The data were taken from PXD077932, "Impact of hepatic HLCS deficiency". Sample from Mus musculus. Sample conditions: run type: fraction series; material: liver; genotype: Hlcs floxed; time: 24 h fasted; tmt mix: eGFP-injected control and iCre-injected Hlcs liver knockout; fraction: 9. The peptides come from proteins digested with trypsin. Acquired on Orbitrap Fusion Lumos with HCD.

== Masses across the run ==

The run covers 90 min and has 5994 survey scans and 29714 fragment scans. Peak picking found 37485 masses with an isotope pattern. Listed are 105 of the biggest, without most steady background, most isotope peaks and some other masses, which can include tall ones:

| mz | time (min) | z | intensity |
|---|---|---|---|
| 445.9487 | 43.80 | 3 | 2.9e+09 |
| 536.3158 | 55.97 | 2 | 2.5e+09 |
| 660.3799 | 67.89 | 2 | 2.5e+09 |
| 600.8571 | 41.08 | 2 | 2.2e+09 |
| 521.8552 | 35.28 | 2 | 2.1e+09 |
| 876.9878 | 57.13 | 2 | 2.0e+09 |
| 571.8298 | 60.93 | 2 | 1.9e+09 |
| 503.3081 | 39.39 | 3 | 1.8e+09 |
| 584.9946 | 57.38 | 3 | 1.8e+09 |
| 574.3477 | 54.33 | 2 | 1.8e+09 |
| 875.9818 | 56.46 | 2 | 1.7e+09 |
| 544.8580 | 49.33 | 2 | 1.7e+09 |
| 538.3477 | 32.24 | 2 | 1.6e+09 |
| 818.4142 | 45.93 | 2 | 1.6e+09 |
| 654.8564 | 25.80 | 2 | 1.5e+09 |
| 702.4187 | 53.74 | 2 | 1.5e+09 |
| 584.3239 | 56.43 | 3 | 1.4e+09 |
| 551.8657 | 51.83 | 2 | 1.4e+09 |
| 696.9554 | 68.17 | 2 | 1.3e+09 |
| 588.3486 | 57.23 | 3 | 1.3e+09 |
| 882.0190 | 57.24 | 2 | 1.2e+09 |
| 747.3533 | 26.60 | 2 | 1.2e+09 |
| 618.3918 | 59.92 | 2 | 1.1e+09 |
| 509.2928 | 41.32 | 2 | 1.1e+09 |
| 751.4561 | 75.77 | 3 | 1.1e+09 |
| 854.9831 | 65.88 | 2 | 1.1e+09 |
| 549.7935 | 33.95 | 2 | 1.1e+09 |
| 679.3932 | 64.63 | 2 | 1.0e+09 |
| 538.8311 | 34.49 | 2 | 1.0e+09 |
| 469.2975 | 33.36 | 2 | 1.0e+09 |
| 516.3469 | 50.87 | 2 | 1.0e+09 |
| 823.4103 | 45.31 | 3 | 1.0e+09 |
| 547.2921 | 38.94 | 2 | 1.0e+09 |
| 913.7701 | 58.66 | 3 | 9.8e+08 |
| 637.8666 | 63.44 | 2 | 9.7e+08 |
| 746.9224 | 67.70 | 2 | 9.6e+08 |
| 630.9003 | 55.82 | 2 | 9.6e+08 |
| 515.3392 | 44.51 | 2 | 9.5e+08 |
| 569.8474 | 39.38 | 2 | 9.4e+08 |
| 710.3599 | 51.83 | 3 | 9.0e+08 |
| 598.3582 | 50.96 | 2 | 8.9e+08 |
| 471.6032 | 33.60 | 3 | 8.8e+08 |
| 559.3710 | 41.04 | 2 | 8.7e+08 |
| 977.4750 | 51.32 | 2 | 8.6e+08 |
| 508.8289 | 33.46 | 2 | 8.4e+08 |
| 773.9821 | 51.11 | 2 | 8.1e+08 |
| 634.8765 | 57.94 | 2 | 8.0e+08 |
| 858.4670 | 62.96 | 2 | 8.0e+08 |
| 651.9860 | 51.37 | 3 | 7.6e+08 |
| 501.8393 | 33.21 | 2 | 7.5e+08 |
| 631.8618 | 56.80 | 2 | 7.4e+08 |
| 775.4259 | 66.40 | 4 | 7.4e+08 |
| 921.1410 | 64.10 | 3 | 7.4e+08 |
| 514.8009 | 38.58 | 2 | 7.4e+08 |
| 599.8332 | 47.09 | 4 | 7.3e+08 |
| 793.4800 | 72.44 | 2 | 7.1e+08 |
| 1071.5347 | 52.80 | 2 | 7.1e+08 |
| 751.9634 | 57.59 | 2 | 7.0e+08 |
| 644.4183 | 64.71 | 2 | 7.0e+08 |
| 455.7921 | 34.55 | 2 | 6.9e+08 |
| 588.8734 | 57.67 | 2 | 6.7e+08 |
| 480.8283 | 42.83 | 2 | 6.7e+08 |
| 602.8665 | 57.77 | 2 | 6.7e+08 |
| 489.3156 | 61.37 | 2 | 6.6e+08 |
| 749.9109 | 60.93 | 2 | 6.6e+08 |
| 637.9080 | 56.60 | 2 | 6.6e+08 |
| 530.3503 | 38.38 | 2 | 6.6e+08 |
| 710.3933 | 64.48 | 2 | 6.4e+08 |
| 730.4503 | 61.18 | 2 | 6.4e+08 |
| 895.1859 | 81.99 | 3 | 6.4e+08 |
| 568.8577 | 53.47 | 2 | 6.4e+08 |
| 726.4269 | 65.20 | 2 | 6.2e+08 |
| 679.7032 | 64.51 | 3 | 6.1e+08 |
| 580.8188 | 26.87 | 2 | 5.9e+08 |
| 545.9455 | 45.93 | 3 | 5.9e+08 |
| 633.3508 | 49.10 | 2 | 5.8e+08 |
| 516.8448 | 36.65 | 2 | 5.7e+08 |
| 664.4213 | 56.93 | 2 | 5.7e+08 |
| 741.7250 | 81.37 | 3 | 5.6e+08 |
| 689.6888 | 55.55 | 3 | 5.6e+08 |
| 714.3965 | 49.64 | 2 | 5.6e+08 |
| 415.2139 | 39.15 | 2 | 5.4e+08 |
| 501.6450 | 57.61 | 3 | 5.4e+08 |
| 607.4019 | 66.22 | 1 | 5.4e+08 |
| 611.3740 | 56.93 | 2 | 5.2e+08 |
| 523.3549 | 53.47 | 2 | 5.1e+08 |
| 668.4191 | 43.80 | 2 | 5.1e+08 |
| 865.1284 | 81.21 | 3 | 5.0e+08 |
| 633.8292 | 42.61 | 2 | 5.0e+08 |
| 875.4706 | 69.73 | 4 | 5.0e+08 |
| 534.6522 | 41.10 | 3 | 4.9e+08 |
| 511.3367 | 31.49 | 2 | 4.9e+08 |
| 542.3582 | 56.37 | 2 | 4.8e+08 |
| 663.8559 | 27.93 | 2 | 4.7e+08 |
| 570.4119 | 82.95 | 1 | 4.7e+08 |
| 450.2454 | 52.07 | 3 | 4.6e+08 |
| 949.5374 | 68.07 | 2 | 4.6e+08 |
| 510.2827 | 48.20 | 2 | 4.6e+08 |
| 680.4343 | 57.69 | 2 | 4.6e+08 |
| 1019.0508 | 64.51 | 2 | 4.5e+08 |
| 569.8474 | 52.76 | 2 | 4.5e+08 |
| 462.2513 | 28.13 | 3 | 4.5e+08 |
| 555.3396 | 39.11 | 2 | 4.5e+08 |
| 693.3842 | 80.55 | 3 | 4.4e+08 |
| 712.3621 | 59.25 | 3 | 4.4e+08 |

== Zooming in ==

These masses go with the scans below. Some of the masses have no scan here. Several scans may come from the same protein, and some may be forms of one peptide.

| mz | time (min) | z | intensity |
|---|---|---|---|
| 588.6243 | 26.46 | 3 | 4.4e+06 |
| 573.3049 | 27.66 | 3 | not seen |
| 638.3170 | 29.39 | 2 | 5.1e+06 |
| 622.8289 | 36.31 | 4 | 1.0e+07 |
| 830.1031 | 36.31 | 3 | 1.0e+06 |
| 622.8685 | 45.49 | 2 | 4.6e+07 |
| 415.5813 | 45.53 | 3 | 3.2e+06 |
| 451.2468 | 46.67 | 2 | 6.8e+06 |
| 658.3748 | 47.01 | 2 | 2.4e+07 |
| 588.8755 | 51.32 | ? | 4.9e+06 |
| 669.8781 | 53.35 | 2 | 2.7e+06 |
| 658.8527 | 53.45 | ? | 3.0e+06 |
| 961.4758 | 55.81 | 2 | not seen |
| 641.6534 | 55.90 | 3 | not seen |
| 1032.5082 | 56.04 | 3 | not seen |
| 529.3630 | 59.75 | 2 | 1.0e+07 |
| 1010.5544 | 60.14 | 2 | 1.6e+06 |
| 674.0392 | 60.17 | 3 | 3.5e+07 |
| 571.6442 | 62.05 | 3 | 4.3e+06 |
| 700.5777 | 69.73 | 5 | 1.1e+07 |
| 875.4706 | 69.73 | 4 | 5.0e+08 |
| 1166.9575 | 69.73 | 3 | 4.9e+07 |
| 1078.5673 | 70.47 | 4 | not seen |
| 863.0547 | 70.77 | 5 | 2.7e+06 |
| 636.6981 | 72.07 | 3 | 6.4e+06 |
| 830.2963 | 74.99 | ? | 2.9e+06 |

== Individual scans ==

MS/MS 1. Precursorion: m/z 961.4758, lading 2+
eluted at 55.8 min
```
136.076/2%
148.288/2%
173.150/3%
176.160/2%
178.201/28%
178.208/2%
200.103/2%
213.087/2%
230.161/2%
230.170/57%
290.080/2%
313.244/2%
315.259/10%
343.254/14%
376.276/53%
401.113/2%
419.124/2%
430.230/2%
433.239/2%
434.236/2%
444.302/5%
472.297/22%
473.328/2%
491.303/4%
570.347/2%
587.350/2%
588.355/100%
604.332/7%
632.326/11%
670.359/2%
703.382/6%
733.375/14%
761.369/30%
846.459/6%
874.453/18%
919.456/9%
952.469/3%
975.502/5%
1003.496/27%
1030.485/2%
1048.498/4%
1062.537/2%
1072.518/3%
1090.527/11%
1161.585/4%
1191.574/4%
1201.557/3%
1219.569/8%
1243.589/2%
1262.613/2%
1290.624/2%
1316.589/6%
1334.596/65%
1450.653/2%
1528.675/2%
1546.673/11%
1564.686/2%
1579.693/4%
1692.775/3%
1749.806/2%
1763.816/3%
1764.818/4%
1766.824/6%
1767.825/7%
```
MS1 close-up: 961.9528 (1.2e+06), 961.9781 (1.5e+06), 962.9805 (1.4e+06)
Assigned peaks: {"376.28": "y1", "491.30": "y2", "588.36": "y3", "703.38": "y4", "919.46": "y6", "1048.50": "y7", "1161.59": "y8", "1290.62": "y9", "1450.65": "y10", "1579.69": "y11", "343.25": "b1", "472.30": "b2", "632.33": "b3", "761.37": "b4", "874.45": "b5", "1003.50": "b6", "1090.53": "b7", "1219.57": "b8", "1334.60": "b9", "1546.67": "b11", "570.35": "y3-H2O", "1030.49": "y7-H2O", "1072.52": "b7-H2O", "1201.56": "b8-H2O", "1316.59": "b9-H2O", "1528.68": "b11-H2O", "315.26": "a1", "444.30": "a2", "604.33": "a3", "733.38": "a4", "846.46": "a5", "975.50": "a6", "1062.54": "a7", "1191.57": "a8", "952.47": "precursor-H2O^2", "213.09": "DP internal", "290.08": "EC(cam) internal", "401.11": "EC(cam)E-H2O internal", "419.12": "EC(cam)E internal", "230.17": "tag ion"}
Candidates, best first: {"(tmt)-LEC(cam)ELESEDPDK(tmt)": 0.99}

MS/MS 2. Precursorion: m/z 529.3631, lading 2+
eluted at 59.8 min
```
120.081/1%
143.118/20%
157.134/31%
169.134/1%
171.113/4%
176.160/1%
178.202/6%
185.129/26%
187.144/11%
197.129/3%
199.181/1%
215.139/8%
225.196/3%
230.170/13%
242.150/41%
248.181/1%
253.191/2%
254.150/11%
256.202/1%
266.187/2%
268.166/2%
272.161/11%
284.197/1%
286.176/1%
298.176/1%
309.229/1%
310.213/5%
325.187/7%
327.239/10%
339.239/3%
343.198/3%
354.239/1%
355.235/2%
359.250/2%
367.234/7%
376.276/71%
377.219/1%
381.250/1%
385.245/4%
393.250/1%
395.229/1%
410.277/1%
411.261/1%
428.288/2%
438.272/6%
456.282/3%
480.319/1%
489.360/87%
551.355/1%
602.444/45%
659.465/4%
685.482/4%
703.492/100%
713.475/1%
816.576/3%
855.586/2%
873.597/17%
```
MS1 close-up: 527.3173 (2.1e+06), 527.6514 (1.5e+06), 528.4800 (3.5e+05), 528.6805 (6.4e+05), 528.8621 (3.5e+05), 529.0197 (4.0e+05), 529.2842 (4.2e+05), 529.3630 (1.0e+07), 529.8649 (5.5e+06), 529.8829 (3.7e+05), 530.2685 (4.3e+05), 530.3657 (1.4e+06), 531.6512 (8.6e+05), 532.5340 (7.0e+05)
Assigned peaks: {"376.28": "y1", "489.36": "y2", "602.44": "y3", "703.49": "y4", "816.58": "y5", "873.60": "y6", "185.13": "b2", "242.15": "b3", "355.24": "b4", "456.28": "b5", "359.25": "y1-NH3", "685.48": "y4-H2O", "855.59": "y6-H2O", "438.27": "b5-H2O", "551.36": "b6-H2O", "157.13": "a2", "327.24": "a4", "428.29": "a5", "143.12": "LG-CO internal", "171.11": "LG internal", "187.14": "IT-CO internal", "197.13": "IT-H2O internal", "215.14": "IT internal", "254.15": "GIT-H2O internal", "272.16": "GIT internal", "284.20": "LGI internal", "385.25": "LGIT internal", "230.17": "tag ion"}
Candidates, best first: {"ALGITLIK(tmt)": 0.99}

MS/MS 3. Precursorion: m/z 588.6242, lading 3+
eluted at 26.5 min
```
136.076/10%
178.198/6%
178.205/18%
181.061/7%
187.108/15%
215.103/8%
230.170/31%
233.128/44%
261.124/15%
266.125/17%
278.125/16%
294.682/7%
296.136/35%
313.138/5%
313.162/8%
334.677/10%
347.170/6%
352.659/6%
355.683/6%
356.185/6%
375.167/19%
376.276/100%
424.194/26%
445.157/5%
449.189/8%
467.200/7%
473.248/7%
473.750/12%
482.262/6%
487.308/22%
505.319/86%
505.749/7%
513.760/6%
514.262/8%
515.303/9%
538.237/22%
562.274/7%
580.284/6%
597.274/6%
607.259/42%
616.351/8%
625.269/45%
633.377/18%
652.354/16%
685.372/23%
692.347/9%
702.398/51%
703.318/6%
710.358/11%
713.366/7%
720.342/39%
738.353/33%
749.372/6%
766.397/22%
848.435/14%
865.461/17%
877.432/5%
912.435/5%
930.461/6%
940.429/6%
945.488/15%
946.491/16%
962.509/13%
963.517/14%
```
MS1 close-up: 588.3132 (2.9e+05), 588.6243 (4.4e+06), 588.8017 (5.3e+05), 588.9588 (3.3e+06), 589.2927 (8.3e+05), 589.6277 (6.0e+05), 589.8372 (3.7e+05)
Assigned peaks: {"376.28": "y1", "505.32": "y2", "652.35": "y3", "766.40": "y4", "513.76": "y6^2", "296.14": "b3", "424.19": "b4", "538.24": "b5", "625.27": "b6", "313.14": "b6^2", "738.35": "b7", "487.31": "y2-H2O", "702.40": "y4-CH4SO", "749.37": "y4-NH3", "865.46": "y5-CH4SO", "912.44": "y5-NH3", "962.51": "y6-CH4SO", "278.13": "b3-H2O", "607.26": "b6-H2O", "720.34": "b7-H2O", "597.27": "a6", "710.36": "a7", "233.13": "PY-CO internal", "261.12": "PY internal", "266.13": "HQ internal", "375.17": "PYN internal", "467.20": "HQNS internal", "136.08": "Y immonium", "230.17": "tag ion", "514.26": "y6^2 13C", "963.52": "y6-CH4SO 13C"}
Candidates, best first: {"SAHQNSLPYNM(ox)EK(tmt)": 0.99}

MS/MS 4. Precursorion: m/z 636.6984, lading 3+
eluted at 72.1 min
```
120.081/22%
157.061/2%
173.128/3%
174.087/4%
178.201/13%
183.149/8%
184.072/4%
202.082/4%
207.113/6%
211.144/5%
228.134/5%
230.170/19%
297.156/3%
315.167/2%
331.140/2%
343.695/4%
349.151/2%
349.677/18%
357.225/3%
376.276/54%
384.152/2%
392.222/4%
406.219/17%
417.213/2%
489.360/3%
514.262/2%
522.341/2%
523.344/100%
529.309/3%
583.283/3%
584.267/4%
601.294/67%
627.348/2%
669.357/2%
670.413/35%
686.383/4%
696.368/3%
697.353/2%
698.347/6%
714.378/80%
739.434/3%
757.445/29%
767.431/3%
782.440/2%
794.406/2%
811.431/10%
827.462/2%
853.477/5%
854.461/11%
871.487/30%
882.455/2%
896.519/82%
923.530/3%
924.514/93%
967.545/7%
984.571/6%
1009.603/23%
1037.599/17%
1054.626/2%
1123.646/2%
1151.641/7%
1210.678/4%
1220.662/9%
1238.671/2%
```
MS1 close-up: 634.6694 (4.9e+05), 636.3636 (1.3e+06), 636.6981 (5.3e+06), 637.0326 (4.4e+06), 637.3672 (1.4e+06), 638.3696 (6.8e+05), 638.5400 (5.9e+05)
Assigned peaks: {"376.28": "y1", "523.34": "y2", "670.41": "y3", "757.45": "y4", "871.49": "y5", "984.57": "y6", "357.23": "b3", "601.29": "b5", "714.38": "b6", "811.43": "b7", "406.22": "b7^2", "924.51": "b8", "1037.60": "b9", "1151.64": "b10", "1238.67": "b11", "739.43": "y4-H2O", "853.48": "y5-H2O", "854.46": "y5-NH3", "967.55": "y6-NH3", "767.43": "y11-H2O^2", "583.28": "b5-H2O", "584.27": "b5-NH3", "696.37": "b6-H2O", "697.35": "b6-NH3", "794.41": "b7-NH3", "1220.66": "b11-H2O", "173.13": "a2", "686.38": "a6", "896.52": "a8", "1009.60": "a9", "1123.65": "a10", "1210.68": "a11", "174.09": "NS-CO internal", "183.15": "LP-CO internal", "184.07": "NS-H2O internal", "202.08": "NS internal", "211.14": "LP internal", "228.13": "IN internal", "297.16": "INS-H2O internal", "315.17": "INS internal", "331.14": "NSF-H2O internal", "349.15": "NSF internal", "514.26": "IRED internal", "120.08": "F immonium", "230.17": "tag ion"}
Candidates, best first: {"SIREDLPIINSFFK(tmt)": 0.99}

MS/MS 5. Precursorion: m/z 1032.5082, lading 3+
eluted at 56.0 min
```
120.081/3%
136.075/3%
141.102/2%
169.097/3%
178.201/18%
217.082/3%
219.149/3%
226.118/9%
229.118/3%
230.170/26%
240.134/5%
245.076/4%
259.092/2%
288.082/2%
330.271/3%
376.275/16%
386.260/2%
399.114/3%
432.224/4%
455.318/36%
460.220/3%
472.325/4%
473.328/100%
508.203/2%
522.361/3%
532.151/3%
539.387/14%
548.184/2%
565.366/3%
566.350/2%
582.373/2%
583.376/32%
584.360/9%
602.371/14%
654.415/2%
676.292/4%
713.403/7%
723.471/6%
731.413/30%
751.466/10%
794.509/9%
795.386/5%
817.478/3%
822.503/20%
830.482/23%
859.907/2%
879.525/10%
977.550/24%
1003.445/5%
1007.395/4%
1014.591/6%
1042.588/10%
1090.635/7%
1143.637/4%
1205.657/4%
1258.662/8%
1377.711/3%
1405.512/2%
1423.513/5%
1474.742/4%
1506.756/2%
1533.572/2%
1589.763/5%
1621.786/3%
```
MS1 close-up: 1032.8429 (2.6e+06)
Assigned peaks: {"376.28": "y1", "473.33": "y2", "602.37": "y3", "731.41": "y4", "830.48": "y5", "977.55": "y6", "1090.64": "y7", "1205.66": "y8", "1377.71": "y10", "1506.76": "y11", "1621.79": "y12", "455.32": "b2", "583.38": "b3", "751.47": "b5", "822.50": "b6", "879.53": "b7", "1042.59": "b8", "1143.64": "b9", "1258.66": "b10", "1474.74": "b12", "1589.76": "b13", "795.39": "b13^2", "859.91": "b14^2", "1003.45": "b17^2", "584.36": "y3-H2O", "713.40": "y4-H2O", "565.37": "b3-H2O", "566.35": "b3-NH3", "330.27": "a1", "723.47": "a5", "794.51": "a6", "1014.59": "a8", "141.10": "PA-CO internal", "169.10": "PA internal", "217.08": "TD internal", "226.12": "PQ internal", "229.12": "DL internal", "240.13": "PAA internal", "245.08": "ED internal", "259.09": "EE internal", "288.08": "GDD internal", "460.22": "PAAGY internal", "120.08": "F immonium", "136.08": "Y immonium", "230.17": "tag ion"}
Candidates, best first: {"K(tmt)PQPAAGYTDSEDEGDDLFVEEPK(tmt)": 0.98}

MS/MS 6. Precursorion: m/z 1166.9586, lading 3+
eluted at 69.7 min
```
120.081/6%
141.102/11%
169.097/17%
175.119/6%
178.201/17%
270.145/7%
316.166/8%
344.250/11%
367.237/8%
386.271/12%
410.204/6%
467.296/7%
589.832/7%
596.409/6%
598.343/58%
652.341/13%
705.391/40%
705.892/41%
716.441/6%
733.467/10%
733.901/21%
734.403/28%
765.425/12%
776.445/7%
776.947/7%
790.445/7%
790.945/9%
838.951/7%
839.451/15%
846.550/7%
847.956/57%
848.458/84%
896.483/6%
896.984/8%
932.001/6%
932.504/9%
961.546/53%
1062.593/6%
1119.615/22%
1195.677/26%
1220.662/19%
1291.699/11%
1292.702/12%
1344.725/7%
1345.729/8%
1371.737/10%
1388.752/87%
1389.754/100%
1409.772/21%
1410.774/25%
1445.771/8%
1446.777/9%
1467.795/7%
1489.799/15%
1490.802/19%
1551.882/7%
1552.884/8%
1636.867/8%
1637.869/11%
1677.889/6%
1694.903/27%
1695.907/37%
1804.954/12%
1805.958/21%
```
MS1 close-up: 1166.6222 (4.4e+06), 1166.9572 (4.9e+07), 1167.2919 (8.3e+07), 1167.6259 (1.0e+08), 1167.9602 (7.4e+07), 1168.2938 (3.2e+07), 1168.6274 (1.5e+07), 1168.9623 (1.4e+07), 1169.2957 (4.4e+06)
Assigned peaks: {"175.12": "y1", "652.34": "y6", "765.43": "y7", "961.55": "y9", "1062.59": "y10", "1119.62": "y11", "1220.66": "y12", "1291.70": "y13", "1388.75": "y14", "1489.80": "y15", "1636.87": "y16", "1804.95": "y18", "386.27": "b1", "596.41": "b3", "733.47": "b4", "367.24": "b4^2", "846.55": "b5", "467.30": "b6^2", "1195.68": "b8", "598.34": "b8^2", "1409.77": "b10", "705.39": "b10^2", "733.90": "b11^2", "790.45": "b12^2", "1694.90": "b13", "847.96": "b13^2", "896.48": "b14^2", "932.00": "b15^2", "1371.74": "y14-NH3", "716.44": "b4-NH3", "589.83": "b8-NH3^2", "1677.89": "b13-NH3", "838.95": "b13-H2O^2", "839.45": "b13-NH3^2", "141.10": "PA-CO internal", "169.10": "PA internal", "270.15": "TPA internal", "316.17": "PAF internal", "120.08": "F immonium", "705.89": "b10^2 13C", "734.40": "b11^2 13C", "790.95": "b12^2 13C", "848.46": "b13^2 13C", "896.98": "b14^2 13C", "932.50": "b15^2 13C", "1292.70": "y13 13C", "1389.75": "y14 13C", "1410.77": "b10 13C", "1490.80": "y15 13C", "1637.87": "y16 13C", "1695.91": "b13 13C", "1805.96": "y18 13C"}
Candidates, best first: {"(tmt)-RPIHLSFDVDGLDPAFTPATGTPVLGGLSYR": 0.99}

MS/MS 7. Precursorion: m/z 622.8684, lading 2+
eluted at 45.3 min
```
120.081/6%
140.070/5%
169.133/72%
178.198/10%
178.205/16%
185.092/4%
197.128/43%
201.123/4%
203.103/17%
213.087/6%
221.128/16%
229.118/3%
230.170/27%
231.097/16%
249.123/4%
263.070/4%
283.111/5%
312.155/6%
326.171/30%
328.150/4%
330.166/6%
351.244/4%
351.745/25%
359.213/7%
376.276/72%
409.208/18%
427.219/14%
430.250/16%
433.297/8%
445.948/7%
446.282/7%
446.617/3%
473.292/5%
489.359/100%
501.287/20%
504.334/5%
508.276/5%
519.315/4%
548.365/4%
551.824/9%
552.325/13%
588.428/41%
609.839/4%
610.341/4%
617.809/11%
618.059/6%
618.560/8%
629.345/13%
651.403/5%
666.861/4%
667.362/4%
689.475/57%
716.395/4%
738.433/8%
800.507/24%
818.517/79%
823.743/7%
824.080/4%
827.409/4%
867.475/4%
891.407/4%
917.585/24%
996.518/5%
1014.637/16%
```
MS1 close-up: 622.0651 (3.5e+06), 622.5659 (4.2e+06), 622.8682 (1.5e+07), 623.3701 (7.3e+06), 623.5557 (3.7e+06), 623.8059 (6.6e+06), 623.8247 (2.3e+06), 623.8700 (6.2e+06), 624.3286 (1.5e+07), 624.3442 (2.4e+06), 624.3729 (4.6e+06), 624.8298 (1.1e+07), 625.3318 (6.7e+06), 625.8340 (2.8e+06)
Assigned peaks: {"376.28": "y1", "489.36": "y2", "588.43": "y3", "689.48": "y4", "818.52": "y5", "917.59": "y6", "1014.64": "y7", "231.10": "b2", "328.15": "b3", "427.22": "b4", "800.51": "y5-H2O", "213.09": "b2-H2O", "409.21": "b4-H2O", "203.10": "a2", "169.13": "PV-CO internal", "197.13": "PV internal", "201.12": "TV internal", "229.12": "VE internal", "312.16": "VET-H2O internal", "326.17": "EPV internal", "330.17": "VET internal", "230.17": "tag ion"}
Candidates, best first: {"TEPVETVLK(tmt)": 0.99}

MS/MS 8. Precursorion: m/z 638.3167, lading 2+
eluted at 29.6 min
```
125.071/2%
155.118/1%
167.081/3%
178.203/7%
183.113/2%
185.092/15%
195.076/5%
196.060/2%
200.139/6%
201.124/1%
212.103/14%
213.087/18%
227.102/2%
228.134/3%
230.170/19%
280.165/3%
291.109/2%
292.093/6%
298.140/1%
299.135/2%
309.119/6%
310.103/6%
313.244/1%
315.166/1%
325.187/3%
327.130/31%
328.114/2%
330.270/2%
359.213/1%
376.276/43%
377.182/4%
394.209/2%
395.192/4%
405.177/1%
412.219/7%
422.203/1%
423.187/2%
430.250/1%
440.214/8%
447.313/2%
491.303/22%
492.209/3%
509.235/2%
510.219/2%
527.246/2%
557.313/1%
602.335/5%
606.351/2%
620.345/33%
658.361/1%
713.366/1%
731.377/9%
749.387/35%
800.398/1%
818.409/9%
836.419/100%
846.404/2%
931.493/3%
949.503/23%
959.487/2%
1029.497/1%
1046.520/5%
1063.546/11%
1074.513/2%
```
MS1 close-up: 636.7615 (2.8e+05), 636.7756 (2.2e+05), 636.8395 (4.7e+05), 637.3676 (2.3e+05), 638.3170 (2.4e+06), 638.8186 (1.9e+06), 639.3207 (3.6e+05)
Assigned peaks: {"376.28": "y1", "491.30": "y2", "620.35": "y3", "749.39": "y4", "836.42": "y5", "949.50": "y6", "1063.55": "y7", "213.09": "b2", "327.13": "b3", "440.21": "b4", "527.25": "b5", "602.34": "y3-H2O", "731.38": "y4-H2O", "818.41": "y5-H2O", "931.49": "y6-H2O", "1046.52": "y7-NH3", "195.08": "b2-H2O", "309.12": "b3-H2O", "310.10": "b3-NH3", "422.20": "b4-H2O", "423.19": "b4-NH3", "509.24": "b5-H2O", "510.22": "b5-NH3", "185.09": "a2", "299.14": "a3", "412.22": "a4", "183.11": "LS-H2O internal", "200.14": "NL-CO internal", "201.12": "LS internal", "212.10": "PN internal", "228.13": "NL internal", "315.17": "NLS internal", "325.19": "PNL internal", "230.17": "tag ion"}
Candidates, best first: {"DPNLSEEDK(tmt)": 0.99}

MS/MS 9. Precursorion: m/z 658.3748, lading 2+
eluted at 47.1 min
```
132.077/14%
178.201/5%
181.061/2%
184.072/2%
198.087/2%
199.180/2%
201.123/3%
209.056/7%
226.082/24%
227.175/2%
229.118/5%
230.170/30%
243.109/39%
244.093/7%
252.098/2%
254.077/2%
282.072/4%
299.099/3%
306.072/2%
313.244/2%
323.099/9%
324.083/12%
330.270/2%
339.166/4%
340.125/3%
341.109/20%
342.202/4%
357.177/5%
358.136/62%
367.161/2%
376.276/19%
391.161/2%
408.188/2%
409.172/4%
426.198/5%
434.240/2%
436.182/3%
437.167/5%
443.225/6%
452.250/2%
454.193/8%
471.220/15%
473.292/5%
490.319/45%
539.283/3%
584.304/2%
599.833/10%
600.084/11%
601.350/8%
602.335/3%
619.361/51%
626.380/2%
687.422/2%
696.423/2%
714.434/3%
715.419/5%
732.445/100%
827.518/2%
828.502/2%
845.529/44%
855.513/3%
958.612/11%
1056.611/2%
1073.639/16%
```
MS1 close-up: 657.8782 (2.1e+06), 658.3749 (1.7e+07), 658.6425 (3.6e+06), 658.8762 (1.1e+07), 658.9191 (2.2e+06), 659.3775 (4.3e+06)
Assigned peaks: {"376.28": "y1", "490.32": "y2", "619.36": "y3", "732.45": "y4", "845.53": "y5", "958.61": "y6", "1073.64": "y7", "601.35": "y8^2", "243.11": "b2", "358.14": "b3", "471.22": "b4", "584.30": "b5", "473.29": "y2-NH3", "602.34": "y3-NH3", "714.43": "y4-H2O", "715.42": "y4-NH3", "827.52": "y5-H2O", "828.50": "y5-NH3", "1056.61": "y7-NH3", "226.08": "b2-NH3", "340.13": "b3-H2O", "341.11": "b3-NH3", "454.19": "b4-NH3", "443.23": "a4", "199.18": "LI-CO internal", "201.12": "DL-CO internal", "227.18": "LI internal", "229.12": "DL internal", "244.09": "QD internal", "342.20": "DLI internal", "357.18": "QDL internal", "230.17": "tag ion"}
Candidates, best first: {"NQDLILENK(tmt)": 0.99}

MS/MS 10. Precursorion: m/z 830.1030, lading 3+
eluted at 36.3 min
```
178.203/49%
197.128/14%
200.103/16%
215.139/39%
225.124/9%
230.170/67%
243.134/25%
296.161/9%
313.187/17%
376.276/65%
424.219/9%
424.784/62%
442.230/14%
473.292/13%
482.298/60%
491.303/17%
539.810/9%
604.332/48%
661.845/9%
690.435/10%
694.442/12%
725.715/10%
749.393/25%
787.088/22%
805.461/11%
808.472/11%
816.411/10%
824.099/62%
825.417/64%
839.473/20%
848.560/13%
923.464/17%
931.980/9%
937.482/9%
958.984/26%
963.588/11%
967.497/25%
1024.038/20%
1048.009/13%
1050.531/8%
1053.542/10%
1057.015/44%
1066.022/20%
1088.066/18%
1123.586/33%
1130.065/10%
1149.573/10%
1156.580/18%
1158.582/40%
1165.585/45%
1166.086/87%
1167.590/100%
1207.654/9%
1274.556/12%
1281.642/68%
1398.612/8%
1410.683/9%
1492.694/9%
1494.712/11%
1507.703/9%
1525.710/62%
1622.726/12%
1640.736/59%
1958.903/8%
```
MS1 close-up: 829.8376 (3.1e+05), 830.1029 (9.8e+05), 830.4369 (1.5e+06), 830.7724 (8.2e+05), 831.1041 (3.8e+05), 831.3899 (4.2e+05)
Assigned peaks: {"376.28": "y1", "491.30": "y2", "848.56": "y3", "424.78": "y3^2", "963.59": "y4", "482.30": "y4^2", "539.81": "y5^2", "1207.65": "y6", "604.33": "y6^2", "661.85": "y7^2", "825.42": "y10^2", "931.98": "y12^2", "967.50": "y13^2", "1024.04": "y14^2", "1088.07": "y15^2", "725.72": "y15^3", "1123.59": "y16^2", "749.39": "y16^3", "787.09": "y17^3", "243.13": "b2", "442.23": "b4", "839.47": "b8", "1281.64": "b12", "1410.68": "b13", "1525.71": "b14", "1640.74": "b15", "1057.02": "b17^2", "473.29": "y2-H2O", "816.41": "y10-H2O^2", "923.46": "y12-NH3^2", "958.98": "y13-NH3^2", "225.12": "b2-H2O", "296.16": "b3-H2O", "424.22": "b4-H2O", "1507.70": "b14-H2O", "1622.73": "b15-H2O", "1048.01": "b17-H2O^2", "215.14": "a2", "824.10": "precursor-H2O^3", "200.10": "AQ internal", "313.19": "LAQ internal", "230.17": "tag ion"}
Candidates, best first: {"ELAQIAGRPTEDEDDK(tmt)DK(tmt)": 0.99}

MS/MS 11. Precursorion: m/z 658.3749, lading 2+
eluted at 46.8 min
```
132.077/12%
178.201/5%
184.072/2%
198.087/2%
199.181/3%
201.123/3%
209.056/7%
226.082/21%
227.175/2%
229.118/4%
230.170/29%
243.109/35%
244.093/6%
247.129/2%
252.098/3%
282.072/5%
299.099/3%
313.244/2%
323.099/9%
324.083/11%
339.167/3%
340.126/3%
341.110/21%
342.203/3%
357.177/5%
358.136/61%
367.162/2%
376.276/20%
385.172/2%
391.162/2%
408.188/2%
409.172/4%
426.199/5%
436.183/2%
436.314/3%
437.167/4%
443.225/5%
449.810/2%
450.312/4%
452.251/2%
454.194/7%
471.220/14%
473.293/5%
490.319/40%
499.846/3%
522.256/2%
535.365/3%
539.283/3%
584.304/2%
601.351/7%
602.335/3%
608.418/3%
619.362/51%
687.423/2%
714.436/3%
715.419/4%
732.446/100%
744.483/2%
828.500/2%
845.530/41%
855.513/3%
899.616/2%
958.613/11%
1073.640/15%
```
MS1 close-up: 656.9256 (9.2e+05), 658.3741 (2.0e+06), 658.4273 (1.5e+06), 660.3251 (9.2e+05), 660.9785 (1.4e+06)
Same precursor as scan 9 and at about the same time. Shared peaks include scan 9's y1, y2, y3, y4, y5, y6, y7 and y8^2.
Assigned peaks: {"376.28": "y1", "490.32": "y2", "619.36": "y3", "732.45": "y4", "845.53": "y5", "958.61": "y6", "1073.64": "y7", "601.35": "y8^2", "243.11": "b2", "358.14": "b3", "471.22": "b4", "584.30": "b5", "473.29": "y2-NH3", "602.34": "y3-NH3", "714.44": "y4-H2O", "715.42": "y4-NH3", "828.50": "y5-NH3", "226.08": "b2-NH3", "340.13": "b3-H2O", "341.11": "b3-NH3", "454.19": "b4-NH3", "443.23": "a4", "199.18": "LI-CO internal", "201.12": "DL-CO internal", "227.18": "LI internal", "229.12": "DL internal", "244.09": "QD internal", "342.20": "DLI internal", "357.18": "QDL internal", "230.17": "tag ion"}
Candidates, best first: {"NQDLILENK(tmt)": 0.99}

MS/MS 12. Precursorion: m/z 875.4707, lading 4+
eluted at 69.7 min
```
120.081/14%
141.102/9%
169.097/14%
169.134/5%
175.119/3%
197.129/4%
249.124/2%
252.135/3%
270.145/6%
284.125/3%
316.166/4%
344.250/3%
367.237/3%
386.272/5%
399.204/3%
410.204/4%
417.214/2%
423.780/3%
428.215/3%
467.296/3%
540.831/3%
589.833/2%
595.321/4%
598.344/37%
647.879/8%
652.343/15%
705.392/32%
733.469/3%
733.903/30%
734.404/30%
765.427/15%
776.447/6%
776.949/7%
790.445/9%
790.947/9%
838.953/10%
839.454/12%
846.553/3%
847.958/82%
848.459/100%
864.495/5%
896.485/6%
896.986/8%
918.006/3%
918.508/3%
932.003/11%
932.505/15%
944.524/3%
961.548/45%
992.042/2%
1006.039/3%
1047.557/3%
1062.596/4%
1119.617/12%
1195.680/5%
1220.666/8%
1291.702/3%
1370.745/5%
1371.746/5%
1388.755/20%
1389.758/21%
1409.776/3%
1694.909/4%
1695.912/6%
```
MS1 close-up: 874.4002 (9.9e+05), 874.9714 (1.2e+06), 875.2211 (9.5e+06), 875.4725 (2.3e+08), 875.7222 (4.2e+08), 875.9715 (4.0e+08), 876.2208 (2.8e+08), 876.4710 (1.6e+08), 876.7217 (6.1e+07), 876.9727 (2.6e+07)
The same neutral mass as scan 6, at another charge and at about the same time. Shared peaks include that scan's y6, y7, y9, y10, y11, y12, y13 and y14.
Assigned peaks: {"175.12": "y1", "595.32": "y5", "652.34": "y6", "765.43": "y7", "864.50": "y8", "961.55": "y9", "1062.60": "y10", "1119.62": "y11", "1220.67": "y12", "1291.70": "y13", "1388.76": "y14", "386.27": "b1", "733.47": "b4", "367.24": "b4^2", "846.55": "b5", "423.78": "b5^2", "467.30": "b6^2", "540.83": "b7^2", "1195.68": "b8", "598.34": "b8^2", "647.88": "b9^2", "1409.78": "b10", "705.39": "b10^2", "733.90": "b11^2", "790.45": "b12^2", "1694.91": "b13", "847.96": "b13^2", "896.49": "b14^2", "932.00": "b15^2", "944.52": "y9-NH3", "1370.75": "y14-H2O", "589.83": "b8-NH3^2", "838.95": "b13-H2O^2", "1047.56": "b17-NH3^2", "141.10": "PA-CO internal", "169.10": "PA internal", "169.13": "PV-CO internal", "197.13": "PV internal", "249.12": "FT internal", "252.14": "TPA-H2O internal", "270.15": "TPA internal", "284.13": "DPA internal", "316.17": "PAF internal", "417.21": "PAFT internal", "428.22": "PATGT internal", "120.08": "F immonium", "734.40": "b11^2 13C", "790.95": "b12^2 13C", "839.45": "b13-H2O^2 13C", "848.46": "b13^2 13C", "896.99": "b14^2 13C", "932.51": "b15^2 13C", "1371.75": "y14-H2O 13C", "1389.76": "y14 13C", "1695.91": "b13 13C"}
Candidates, best first: {"(tmt)-RPIHLSFDVDGLDPAFTPATGTPVLGGLSYR": 0.99}

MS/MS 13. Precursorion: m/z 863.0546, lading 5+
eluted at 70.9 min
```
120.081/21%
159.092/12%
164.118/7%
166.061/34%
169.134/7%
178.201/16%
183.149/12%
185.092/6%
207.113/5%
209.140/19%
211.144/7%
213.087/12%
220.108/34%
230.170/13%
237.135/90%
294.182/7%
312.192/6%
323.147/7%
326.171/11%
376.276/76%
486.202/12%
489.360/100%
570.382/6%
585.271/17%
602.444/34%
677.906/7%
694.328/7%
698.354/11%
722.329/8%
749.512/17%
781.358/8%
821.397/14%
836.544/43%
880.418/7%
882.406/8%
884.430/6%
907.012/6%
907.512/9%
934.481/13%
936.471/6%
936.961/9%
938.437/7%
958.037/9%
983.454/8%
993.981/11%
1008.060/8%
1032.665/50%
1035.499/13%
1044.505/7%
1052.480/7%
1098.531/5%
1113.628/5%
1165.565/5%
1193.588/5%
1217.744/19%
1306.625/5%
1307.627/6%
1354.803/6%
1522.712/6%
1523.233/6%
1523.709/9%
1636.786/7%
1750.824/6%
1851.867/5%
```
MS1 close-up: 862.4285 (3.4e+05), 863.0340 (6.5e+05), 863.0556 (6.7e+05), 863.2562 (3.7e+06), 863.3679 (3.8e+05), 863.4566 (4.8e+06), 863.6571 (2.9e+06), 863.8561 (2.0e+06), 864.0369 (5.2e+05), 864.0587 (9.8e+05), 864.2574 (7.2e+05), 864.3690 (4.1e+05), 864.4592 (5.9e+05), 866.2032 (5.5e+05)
Assigned peaks: {"376.28": "y1", "489.36": "y2", "602.44": "y3", "749.51": "y4", "836.54": "y5", "1032.67": "y7", "1217.74": "y9", "1354.80": "y10", "677.91": "y10^2", "907.01": "y15^2", "1008.06": "y17^2", "237.14": "b2", "722.33": "b6", "821.40": "b7", "934.48": "b8", "1035.50": "b18-NH3^2", "209.14": "a2", "183.15": "PL-CO internal", "185.09": "PD-CO internal", "211.14": "PL internal", "213.09": "PD internal", "294.18": "TPL-H2O internal", "312.19": "TPL internal", "323.15": "HGQ internal", "326.17": "PDL internal", "486.20": "PDLC(cam) internal", "585.27": "PDLC(cam)V internal", "698.35": "PDLC(cam)VI internal", "120.08": "F immonium", "159.09": "W immonium", "230.17": "tag ion", "907.51": "y15^2 13C"}
Candidates, best first: {"VHPDLC(cam)VIWVDAHTDINTPLTTSSGNLHGQPVSFLLK(tmt)": 0.90}

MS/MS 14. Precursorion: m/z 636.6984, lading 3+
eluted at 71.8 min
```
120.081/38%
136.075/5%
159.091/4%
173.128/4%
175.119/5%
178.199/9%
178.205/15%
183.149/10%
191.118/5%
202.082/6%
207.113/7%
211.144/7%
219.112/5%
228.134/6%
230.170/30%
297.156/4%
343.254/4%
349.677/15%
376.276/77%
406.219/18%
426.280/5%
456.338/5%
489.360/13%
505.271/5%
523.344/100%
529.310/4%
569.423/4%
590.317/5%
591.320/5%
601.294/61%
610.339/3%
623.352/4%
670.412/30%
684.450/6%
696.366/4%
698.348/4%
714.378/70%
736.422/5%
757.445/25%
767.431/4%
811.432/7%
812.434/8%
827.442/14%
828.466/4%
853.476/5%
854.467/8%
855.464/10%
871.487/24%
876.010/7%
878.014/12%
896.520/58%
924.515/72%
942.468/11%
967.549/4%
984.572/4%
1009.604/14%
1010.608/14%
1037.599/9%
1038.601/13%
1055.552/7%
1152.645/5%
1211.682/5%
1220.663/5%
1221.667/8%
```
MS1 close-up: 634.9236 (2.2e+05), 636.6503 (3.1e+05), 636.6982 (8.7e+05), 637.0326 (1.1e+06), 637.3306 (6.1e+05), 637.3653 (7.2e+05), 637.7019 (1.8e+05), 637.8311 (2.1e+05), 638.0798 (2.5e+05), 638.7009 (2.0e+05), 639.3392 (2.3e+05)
Same precursor as scan 4 and at about the same time. Recurring here: scan 4's b8, b9, y1, y2, y3, y4, y5 and y6.
Assigned peaks: {"376.28": "y1", "523.34": "y2", "670.41": "y3", "757.45": "y4", "871.49": "y5", "984.57": "y6", "601.29": "b5", "714.38": "b6", "811.43": "b7", "406.22": "b7^2", "924.52": "b8", "1037.60": "b9", "853.48": "y5-H2O", "854.47": "y5-NH3", "967.55": "y6-NH3", "767.43": "y11-H2O^2", "696.37": "b6-H2O", "1220.66": "b11-H2O", "173.13": "a2", "896.52": "a8", "1009.60": "a9", "183.15": "LP-CO internal", "202.08": "NS internal", "211.14": "LP internal", "228.13": "IN internal", "120.08": "F immonium", "230.17": "tag ion", "1010.61": "a9 13C"}
Candidates, best first: {"SIREDLPIINSFFK(tmt)": 0.99}

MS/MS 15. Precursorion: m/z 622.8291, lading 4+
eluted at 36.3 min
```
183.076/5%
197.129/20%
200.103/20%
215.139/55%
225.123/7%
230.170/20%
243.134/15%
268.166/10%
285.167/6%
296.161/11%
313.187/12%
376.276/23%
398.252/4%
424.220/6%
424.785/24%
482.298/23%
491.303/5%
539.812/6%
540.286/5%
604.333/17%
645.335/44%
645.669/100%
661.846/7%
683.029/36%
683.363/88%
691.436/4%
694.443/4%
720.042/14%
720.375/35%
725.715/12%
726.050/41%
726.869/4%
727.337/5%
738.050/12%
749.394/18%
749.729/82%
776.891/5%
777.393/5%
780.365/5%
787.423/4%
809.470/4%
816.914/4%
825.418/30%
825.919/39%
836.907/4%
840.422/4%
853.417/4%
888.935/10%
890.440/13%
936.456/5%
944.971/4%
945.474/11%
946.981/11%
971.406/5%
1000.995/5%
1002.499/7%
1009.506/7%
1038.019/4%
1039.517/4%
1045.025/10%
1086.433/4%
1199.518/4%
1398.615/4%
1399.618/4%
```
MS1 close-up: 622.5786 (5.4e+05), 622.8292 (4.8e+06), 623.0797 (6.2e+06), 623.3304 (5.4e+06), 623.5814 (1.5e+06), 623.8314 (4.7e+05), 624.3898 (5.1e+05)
Same neutral mass as scan 10, in a different charge state and at about the same time. The peaks in common include that scan's y3^2, y4^2, y5^2, y6^2, y7^2, y10^2, y15^3 and y16^3.
Assigned peaks: {"376.28": "y1", "491.30": "y2", "424.79": "y3^2", "482.30": "y4^2", "539.81": "y5^2", "604.33": "y6^2", "661.85": "y7^2", "776.89": "y9^2", "825.42": "y10^2", "645.34": "y13^3", "683.03": "y14^3", "725.72": "y15^3", "749.39": "y16^3", "243.13": "b2", "225.12": "b2-H2O", "296.16": "b3-H2O", "424.22": "b4-H2O", "215.14": "a2", "200.10": "AQ internal", "285.17": "AGR internal", "313.19": "LAQ internal", "398.25": "IAGR internal", "230.17": "tag ion", "645.67": "y13^3 13C", "777.39": "y9^2 13C", "825.92": "y10^2 13C"}
Candidates, best first: {"ELAQIAGRPTEDEDDK(tmt)DK(tmt)": 0.99}

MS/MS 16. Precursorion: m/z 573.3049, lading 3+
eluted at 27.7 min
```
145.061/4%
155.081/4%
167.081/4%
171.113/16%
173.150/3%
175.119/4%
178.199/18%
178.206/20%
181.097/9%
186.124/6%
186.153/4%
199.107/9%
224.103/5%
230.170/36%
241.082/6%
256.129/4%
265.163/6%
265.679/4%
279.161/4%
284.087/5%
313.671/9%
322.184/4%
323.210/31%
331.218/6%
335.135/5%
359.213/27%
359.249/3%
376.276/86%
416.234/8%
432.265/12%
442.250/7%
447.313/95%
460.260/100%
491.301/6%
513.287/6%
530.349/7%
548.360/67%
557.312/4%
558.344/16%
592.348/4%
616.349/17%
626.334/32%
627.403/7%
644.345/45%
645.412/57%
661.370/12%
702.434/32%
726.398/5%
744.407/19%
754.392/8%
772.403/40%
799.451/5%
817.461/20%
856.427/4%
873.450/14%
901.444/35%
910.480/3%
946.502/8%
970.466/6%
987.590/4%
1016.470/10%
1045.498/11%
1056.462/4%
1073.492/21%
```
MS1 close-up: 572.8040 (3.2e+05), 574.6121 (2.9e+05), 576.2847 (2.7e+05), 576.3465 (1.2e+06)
Assigned peaks: {"376.28": "y1", "447.31": "y2", "548.36": "y3", "645.41": "y4", "323.21": "y4^2", "702.43": "y5", "817.46": "y6", "946.50": "y7", "359.21": "b1", "460.26": "b2", "557.31": "b3", "644.35": "b4", "772.40": "b5", "901.44": "b6", "1016.47": "b7", "1073.49": "b8", "359.25": "y1-NH3", "530.35": "y3-H2O", "265.68": "y3-H2O^2", "627.40": "y4-H2O", "799.45": "y6-H2O", "442.25": "b2-H2O", "626.33": "b4-H2O", "754.39": "b5-H2O", "1056.46": "b8-NH3", "331.22": "a1", "432.27": "a2", "616.35": "a4", "744.41": "a5", "873.45": "a6", "1045.50": "a8", "155.08": "GP internal", "171.11": "TP-CO internal", "181.10": "TP-H2O internal", "199.11": "TP internal", "256.13": "GPT internal", "230.17": "tag ion"}
Candidates, best first: {"(tmt)-ETPSQEN(deam)GPTAK(tmt)": 0.99}

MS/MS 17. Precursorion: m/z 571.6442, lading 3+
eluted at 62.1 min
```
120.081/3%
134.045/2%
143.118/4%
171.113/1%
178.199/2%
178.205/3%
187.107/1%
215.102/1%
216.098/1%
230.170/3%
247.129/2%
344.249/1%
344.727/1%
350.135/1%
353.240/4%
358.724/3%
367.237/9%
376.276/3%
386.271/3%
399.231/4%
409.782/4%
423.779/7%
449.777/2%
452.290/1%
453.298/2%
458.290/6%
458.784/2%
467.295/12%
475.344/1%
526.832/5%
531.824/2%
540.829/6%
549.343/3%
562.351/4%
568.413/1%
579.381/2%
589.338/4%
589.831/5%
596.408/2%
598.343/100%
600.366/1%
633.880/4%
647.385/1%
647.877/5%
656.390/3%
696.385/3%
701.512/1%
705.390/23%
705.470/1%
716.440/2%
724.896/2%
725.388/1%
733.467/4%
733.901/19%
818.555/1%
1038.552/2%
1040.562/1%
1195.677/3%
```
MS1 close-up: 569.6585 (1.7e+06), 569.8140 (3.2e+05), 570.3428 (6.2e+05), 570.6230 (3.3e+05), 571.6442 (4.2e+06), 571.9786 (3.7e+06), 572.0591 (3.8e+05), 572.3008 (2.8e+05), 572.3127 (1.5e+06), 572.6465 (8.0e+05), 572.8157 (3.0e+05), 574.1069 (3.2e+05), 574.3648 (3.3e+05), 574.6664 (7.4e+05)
Relative to scan 12, this peptide measures about 1785.94 Da lighter. The peaks in common include that scan's b5^2, b6^2, b7^2, b8, b8^2, b9^2, b10^2 and b11^2.
Assigned peaks: {"134.05": "y1", "247.13": "y2", "386.27": "b1", "596.41": "b3", "733.47": "b4", "367.24": "b4^2", "423.78": "b5^2", "467.30": "b6^2", "540.83": "b7^2", "1195.68": "b8", "598.34": "b8^2", "647.88": "b9^2", "705.39": "b10^2", "733.90": "b11^2", "579.38": "b3-NH3", "716.44": "b4-NH3", "358.72": "b4-NH3^2", "458.29": "b6-H2O^2", "458.78": "b6-NH3^2", "531.82": "b7-H2O^2", "589.34": "b8-H2O^2", "589.83": "b8-NH3^2", "696.39": "b10-H2O^2", "724.90": "b11-H2O^2", "725.39": "b11-NH3^2", "568.41": "a3", "705.47": "a4", "143.12": "GL-CO internal", "171.11": "GL internal", "187.11": "DV-CO internal", "215.10": "DV internal", "350.14": "SFD internal", "120.08": "F immonium", "230.17": "tag ion"}
Candidates, best first: {"(tmt)-RPIHLSFDVDGLD": 0.99}

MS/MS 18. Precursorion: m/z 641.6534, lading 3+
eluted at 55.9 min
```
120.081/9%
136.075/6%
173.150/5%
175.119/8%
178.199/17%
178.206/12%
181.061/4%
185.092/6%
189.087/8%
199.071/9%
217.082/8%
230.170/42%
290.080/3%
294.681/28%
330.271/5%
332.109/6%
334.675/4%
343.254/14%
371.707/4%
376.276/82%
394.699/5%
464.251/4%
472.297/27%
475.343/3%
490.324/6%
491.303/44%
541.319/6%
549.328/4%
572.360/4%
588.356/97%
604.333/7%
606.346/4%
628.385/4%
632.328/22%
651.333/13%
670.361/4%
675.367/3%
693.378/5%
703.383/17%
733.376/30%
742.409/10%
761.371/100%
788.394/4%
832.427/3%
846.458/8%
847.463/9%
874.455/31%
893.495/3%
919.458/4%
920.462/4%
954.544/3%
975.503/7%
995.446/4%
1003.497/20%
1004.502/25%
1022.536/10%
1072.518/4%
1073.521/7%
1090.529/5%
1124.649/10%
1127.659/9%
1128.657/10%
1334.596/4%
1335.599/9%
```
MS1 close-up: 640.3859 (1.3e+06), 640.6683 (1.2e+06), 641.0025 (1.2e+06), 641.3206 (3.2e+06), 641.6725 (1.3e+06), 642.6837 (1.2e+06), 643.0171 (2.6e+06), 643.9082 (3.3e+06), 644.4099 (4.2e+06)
Assigned peaks: {"376.28": "y1", "491.30": "y2", "588.36": "y3", "294.68": "y3^2", "703.38": "y4", "832.43": "y5", "919.46": "y6", "343.25": "b1", "472.30": "b2", "632.33": "b3", "761.37": "b4", "874.46": "b5", "1003.50": "b6", "1090.53": "b7", "1334.60": "b9", "1072.52": "b7-H2O", "604.33": "a3", "733.38": "a4", "846.46": "a5", "975.50": "a6", "189.09": "ES-CO internal", "199.07": "ES-H2O internal", "217.08": "ES internal", "290.08": "EC(cam) internal", "332.11": "SED internal", "230.17": "tag ion", "847.46": "a5 13C", "920.46": "y6 13C", "1004.50": "b6 13C", "1073.52": "b7-H2O 13C", "1335.60": "b9 13C"}
Candidates, best first: {"(tmt)-LEC(cam)ELESEDPDK(tmt) isolated at M+1": 0.99}

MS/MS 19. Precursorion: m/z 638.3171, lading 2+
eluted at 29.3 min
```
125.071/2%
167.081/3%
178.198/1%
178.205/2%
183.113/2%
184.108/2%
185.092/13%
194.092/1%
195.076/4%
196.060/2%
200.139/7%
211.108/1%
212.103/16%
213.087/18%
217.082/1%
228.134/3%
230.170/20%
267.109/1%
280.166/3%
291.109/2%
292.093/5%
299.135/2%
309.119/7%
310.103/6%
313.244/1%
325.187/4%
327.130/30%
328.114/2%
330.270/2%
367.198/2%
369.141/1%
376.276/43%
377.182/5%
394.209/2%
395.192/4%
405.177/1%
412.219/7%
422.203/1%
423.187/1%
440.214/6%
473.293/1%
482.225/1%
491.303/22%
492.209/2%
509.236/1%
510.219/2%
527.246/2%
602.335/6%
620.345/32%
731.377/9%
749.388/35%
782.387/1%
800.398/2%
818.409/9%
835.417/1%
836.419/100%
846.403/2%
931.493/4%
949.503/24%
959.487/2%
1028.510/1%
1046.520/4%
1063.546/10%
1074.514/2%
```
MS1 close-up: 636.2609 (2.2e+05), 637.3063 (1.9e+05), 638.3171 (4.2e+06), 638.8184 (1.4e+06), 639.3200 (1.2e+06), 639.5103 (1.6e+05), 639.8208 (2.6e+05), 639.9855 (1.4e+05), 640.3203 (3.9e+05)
The same precursor as scan 8 and at about the same time. Recurring here: that scan's b5, y1, y2, y3, y4, y5, y6 and y7.
Assigned peaks: {"376.28": "y1", "491.30": "y2", "620.35": "y3", "749.39": "y4", "836.42": "y5", "949.50": "y6", "1063.55": "y7", "213.09": "b2", "327.13": "b3", "440.21": "b4", "527.25": "b5", "473.29": "y2-H2O", "602.34": "y3-H2O", "731.38": "y4-H2O", "818.41": "y5-H2O", "931.49": "y6-H2O", "1046.52": "y7-NH3", "195.08": "b2-H2O", "309.12": "b3-H2O", "310.10": "b3-NH3", "422.20": "b4-H2O", "423.19": "b4-NH3", "509.24": "b5-H2O", "510.22": "b5-NH3", "185.09": "a2", "299.14": "a3", "412.22": "a4", "184.11": "PN-CO internal", "200.14": "NL-CO internal", "212.10": "PN internal", "217.08": "SE internal", "228.13": "NL internal", "325.19": "PNL internal", "230.17": "tag ion"}
Candidates, best first: {"DPNLSEEDK(tmt)": 0.99}

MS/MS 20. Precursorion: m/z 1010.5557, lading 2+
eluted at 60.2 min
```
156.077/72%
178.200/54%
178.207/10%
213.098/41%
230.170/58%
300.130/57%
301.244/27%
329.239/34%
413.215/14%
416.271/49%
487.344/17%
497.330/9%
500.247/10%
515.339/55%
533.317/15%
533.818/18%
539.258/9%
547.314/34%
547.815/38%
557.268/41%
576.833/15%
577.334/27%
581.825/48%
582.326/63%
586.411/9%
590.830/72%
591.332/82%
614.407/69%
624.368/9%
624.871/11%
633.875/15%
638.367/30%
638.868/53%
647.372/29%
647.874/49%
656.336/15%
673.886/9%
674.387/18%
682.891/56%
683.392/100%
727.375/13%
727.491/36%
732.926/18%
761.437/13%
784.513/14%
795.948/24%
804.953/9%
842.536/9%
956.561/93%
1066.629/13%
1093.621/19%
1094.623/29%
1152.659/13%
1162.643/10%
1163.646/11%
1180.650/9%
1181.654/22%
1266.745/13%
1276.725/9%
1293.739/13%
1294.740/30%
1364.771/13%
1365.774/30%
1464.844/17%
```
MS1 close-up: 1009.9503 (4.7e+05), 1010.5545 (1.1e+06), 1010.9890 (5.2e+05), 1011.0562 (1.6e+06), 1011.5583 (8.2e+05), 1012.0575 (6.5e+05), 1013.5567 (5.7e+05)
Assigned peaks: {"156.08": "y1", "213.10": "y2", "300.13": "y3", "413.22": "y4", "500.25": "y5", "557.27": "y6", "656.34": "y7", "727.38": "y8", "329.24": "b1", "416.27": "b2", "515.34": "b3", "614.41": "b4", "727.49": "b5", "784.51": "b6", "956.56": "b8", "1093.62": "b9", "547.31": "b9^2", "1180.65": "b10", "590.83": "b10^2", "1293.74": "b11", "647.37": "b11^2", "1364.77": "b12", "682.89": "b12^2", "539.26": "y6-H2O", "497.33": "b3-H2O", "1162.64": "b10-H2O", "581.83": "b10-H2O^2", "638.37": "b11-H2O^2", "673.89": "b12-H2O^2", "301.24": "a1", "487.34": "a3", "586.41": "a4", "1152.66": "a10", "230.17": "tag ion", "547.82": "b9^2 13C", "582.33": "b10-H2O^2 13C", "591.33": "b10^2 13C", "1163.65": "b10-H2O 13C"}
Candidates, best first: {"(tmt)-VSVVLGGDHSLAVGSISGH": 0.99}

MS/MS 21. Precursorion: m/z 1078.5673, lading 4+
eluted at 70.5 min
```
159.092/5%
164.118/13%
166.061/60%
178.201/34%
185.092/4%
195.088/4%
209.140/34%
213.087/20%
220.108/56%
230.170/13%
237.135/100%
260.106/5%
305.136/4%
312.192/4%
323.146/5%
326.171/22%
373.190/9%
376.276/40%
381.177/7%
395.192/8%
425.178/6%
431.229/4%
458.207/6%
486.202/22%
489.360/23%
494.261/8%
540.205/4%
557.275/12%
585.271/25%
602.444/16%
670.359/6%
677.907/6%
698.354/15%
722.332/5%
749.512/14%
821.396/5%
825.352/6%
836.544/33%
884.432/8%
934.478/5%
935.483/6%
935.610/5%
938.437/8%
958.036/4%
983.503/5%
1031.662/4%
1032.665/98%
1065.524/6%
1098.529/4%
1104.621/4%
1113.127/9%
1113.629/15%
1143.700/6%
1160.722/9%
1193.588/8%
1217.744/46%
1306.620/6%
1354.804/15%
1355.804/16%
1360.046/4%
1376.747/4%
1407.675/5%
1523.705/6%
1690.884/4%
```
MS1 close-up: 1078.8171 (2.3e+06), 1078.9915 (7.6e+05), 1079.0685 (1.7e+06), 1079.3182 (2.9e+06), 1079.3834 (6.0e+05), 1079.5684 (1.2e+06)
The same neutral mass as scan 13, in a different charge state and at about the same time. Shared peaks include scan 13's y2, y3, y4, y5, y7, y9, y10 and y10^2.
Assigned peaks: {"376.28": "y1", "489.36": "y2", "602.44": "y3", "749.51": "y4", "836.54": "y5", "935.61": "y6", "1032.67": "y7", "1160.72": "y8", "1217.74": "y9", "1354.80": "y10", "677.91": "y10^2", "1113.13": "y19^2", "237.14": "b2", "722.33": "b6", "821.40": "b7", "934.48": "b8", "1143.70": "y8-NH3", "1104.62": "y19-NH3^2", "1376.75": "y24-NH3^2", "209.14": "a2", "185.09": "PD-CO internal", "195.09": "HG internal", "213.09": "PD internal", "260.11": "C(cam)V internal", "312.19": "TPL internal", "323.15": "HGQ internal", "326.17": "PDL internal", "373.19": "LC(cam)V internal", "425.18": "DAHT internal", "431.23": "PVSF internal", "486.20": "PDLC(cam) internal", "585.27": "PDLC(cam)V internal", "698.35": "PDLC(cam)VI internal", "159.09": "W immonium", "230.17": "tag ion", "935.48": "b8 13C", "1113.63": "y19^2 13C", "1355.80": "y10 13C"}
Candidates, best first: {"VHPDLC(cam)VIWVDAHTDINTPLTTSSGNLHGQPVSFLLK(tmt)": 0.90}

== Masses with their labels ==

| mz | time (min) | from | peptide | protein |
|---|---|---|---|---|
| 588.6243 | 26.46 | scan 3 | SAHQNSLPYNM(ox)EK(tmt) | Mia3 |
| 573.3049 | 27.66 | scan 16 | (tmt)-ETPSQEN(deam)GPTAK(tmt) | Ppm1g |
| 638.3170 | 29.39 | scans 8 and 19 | DPNLSEEDK(tmt) | Mia3 |
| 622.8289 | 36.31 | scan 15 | ELAQIAGRPTEDEDDK(tmt)DK(tmt) | Ppm1g |
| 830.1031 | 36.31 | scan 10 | ELAQIAGRPTEDEDDK(tmt)DK(tmt) | Ppm1g |
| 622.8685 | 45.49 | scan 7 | TEPVETVLK(tmt) | Ptgr3 |
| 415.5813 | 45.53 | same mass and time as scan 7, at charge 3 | TEPVETVLK(tmt) | Ptgr3 |
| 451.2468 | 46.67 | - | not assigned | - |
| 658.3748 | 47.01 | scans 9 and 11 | NQDLILENK(tmt) | Mia3 |
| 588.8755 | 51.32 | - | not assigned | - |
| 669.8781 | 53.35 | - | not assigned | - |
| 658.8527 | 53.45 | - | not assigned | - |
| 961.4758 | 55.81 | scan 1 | (tmt)-LEC(cam)ELESEDPDK(tmt) | Mia3 |
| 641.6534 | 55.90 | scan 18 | (tmt)-LEC(cam)ELESEDPDK(tmt) isolated at M+1 | Mia3 |
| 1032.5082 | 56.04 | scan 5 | K(tmt)PQPAAGYTDSEDEGDDLFVEEPK(tmt) | Mia3 |
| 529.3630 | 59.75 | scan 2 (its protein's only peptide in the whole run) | ALGITLIK(tmt) | Gpd1l (rests on one peptide) |
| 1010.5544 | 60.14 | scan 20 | (tmt)-VSVVLGGDHSLAVGSISGH | Arg1 |
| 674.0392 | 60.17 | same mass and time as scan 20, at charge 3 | (tmt)-VSVVLGGDHSLAVGSISGH | Arg1 |
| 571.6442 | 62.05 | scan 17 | (tmt)-RPIHLSFDVDGLD | Arg1 |
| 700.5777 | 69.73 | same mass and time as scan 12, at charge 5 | (tmt)-RPIHLSFDVDGLDPAFTPATGTPVLGGLSYR | Arg1 |
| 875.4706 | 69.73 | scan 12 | (tmt)-RPIHLSFDVDGLDPAFTPATGTPVLGGLSYR | Arg1 |
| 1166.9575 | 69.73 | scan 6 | (tmt)-RPIHLSFDVDGLDPAFTPATGTPVLGGLSYR | Arg1 |
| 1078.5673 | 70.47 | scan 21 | VHPDLC(cam)VIWVDAHTDINTPLTTSSGNLHGQPVSFLLK(tmt) | Arg1 |
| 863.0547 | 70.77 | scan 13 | VHPDLC(cam)VIWVDAHTDINTPLTTSSGNLHGQPVSFLLK(tmt) | Arg1 |
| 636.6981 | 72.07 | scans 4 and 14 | SIREDLPIINSFFK(tmt) | Mia3 |
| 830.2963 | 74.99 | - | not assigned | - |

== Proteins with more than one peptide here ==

- Scans 1, 3, 4, 5, 8, 9, 11, 14, 18 and 19: 6 peptides of Transport and Golgi organization protein 1 homolog (Mia3, Q8BI84). These scans cover residues 358-366, 411-434, 898-911, 942-954, 1327-1335 and 1442-1453 of its 1930 residues.
- Scans 6, 12, 13, 17, 20 and 21: 4 peptides of Arginase-1 (Arg1, Q61176). These scans cover residues 93-111, 114-150 and 225-255 of its 323 residues.
- Scans 10, 15 and 16: 2 peptides of Protein phosphatase 1G (Ppm1g, Q61074). These scans cover residues 113-130 and 198-209 of its 542 residues.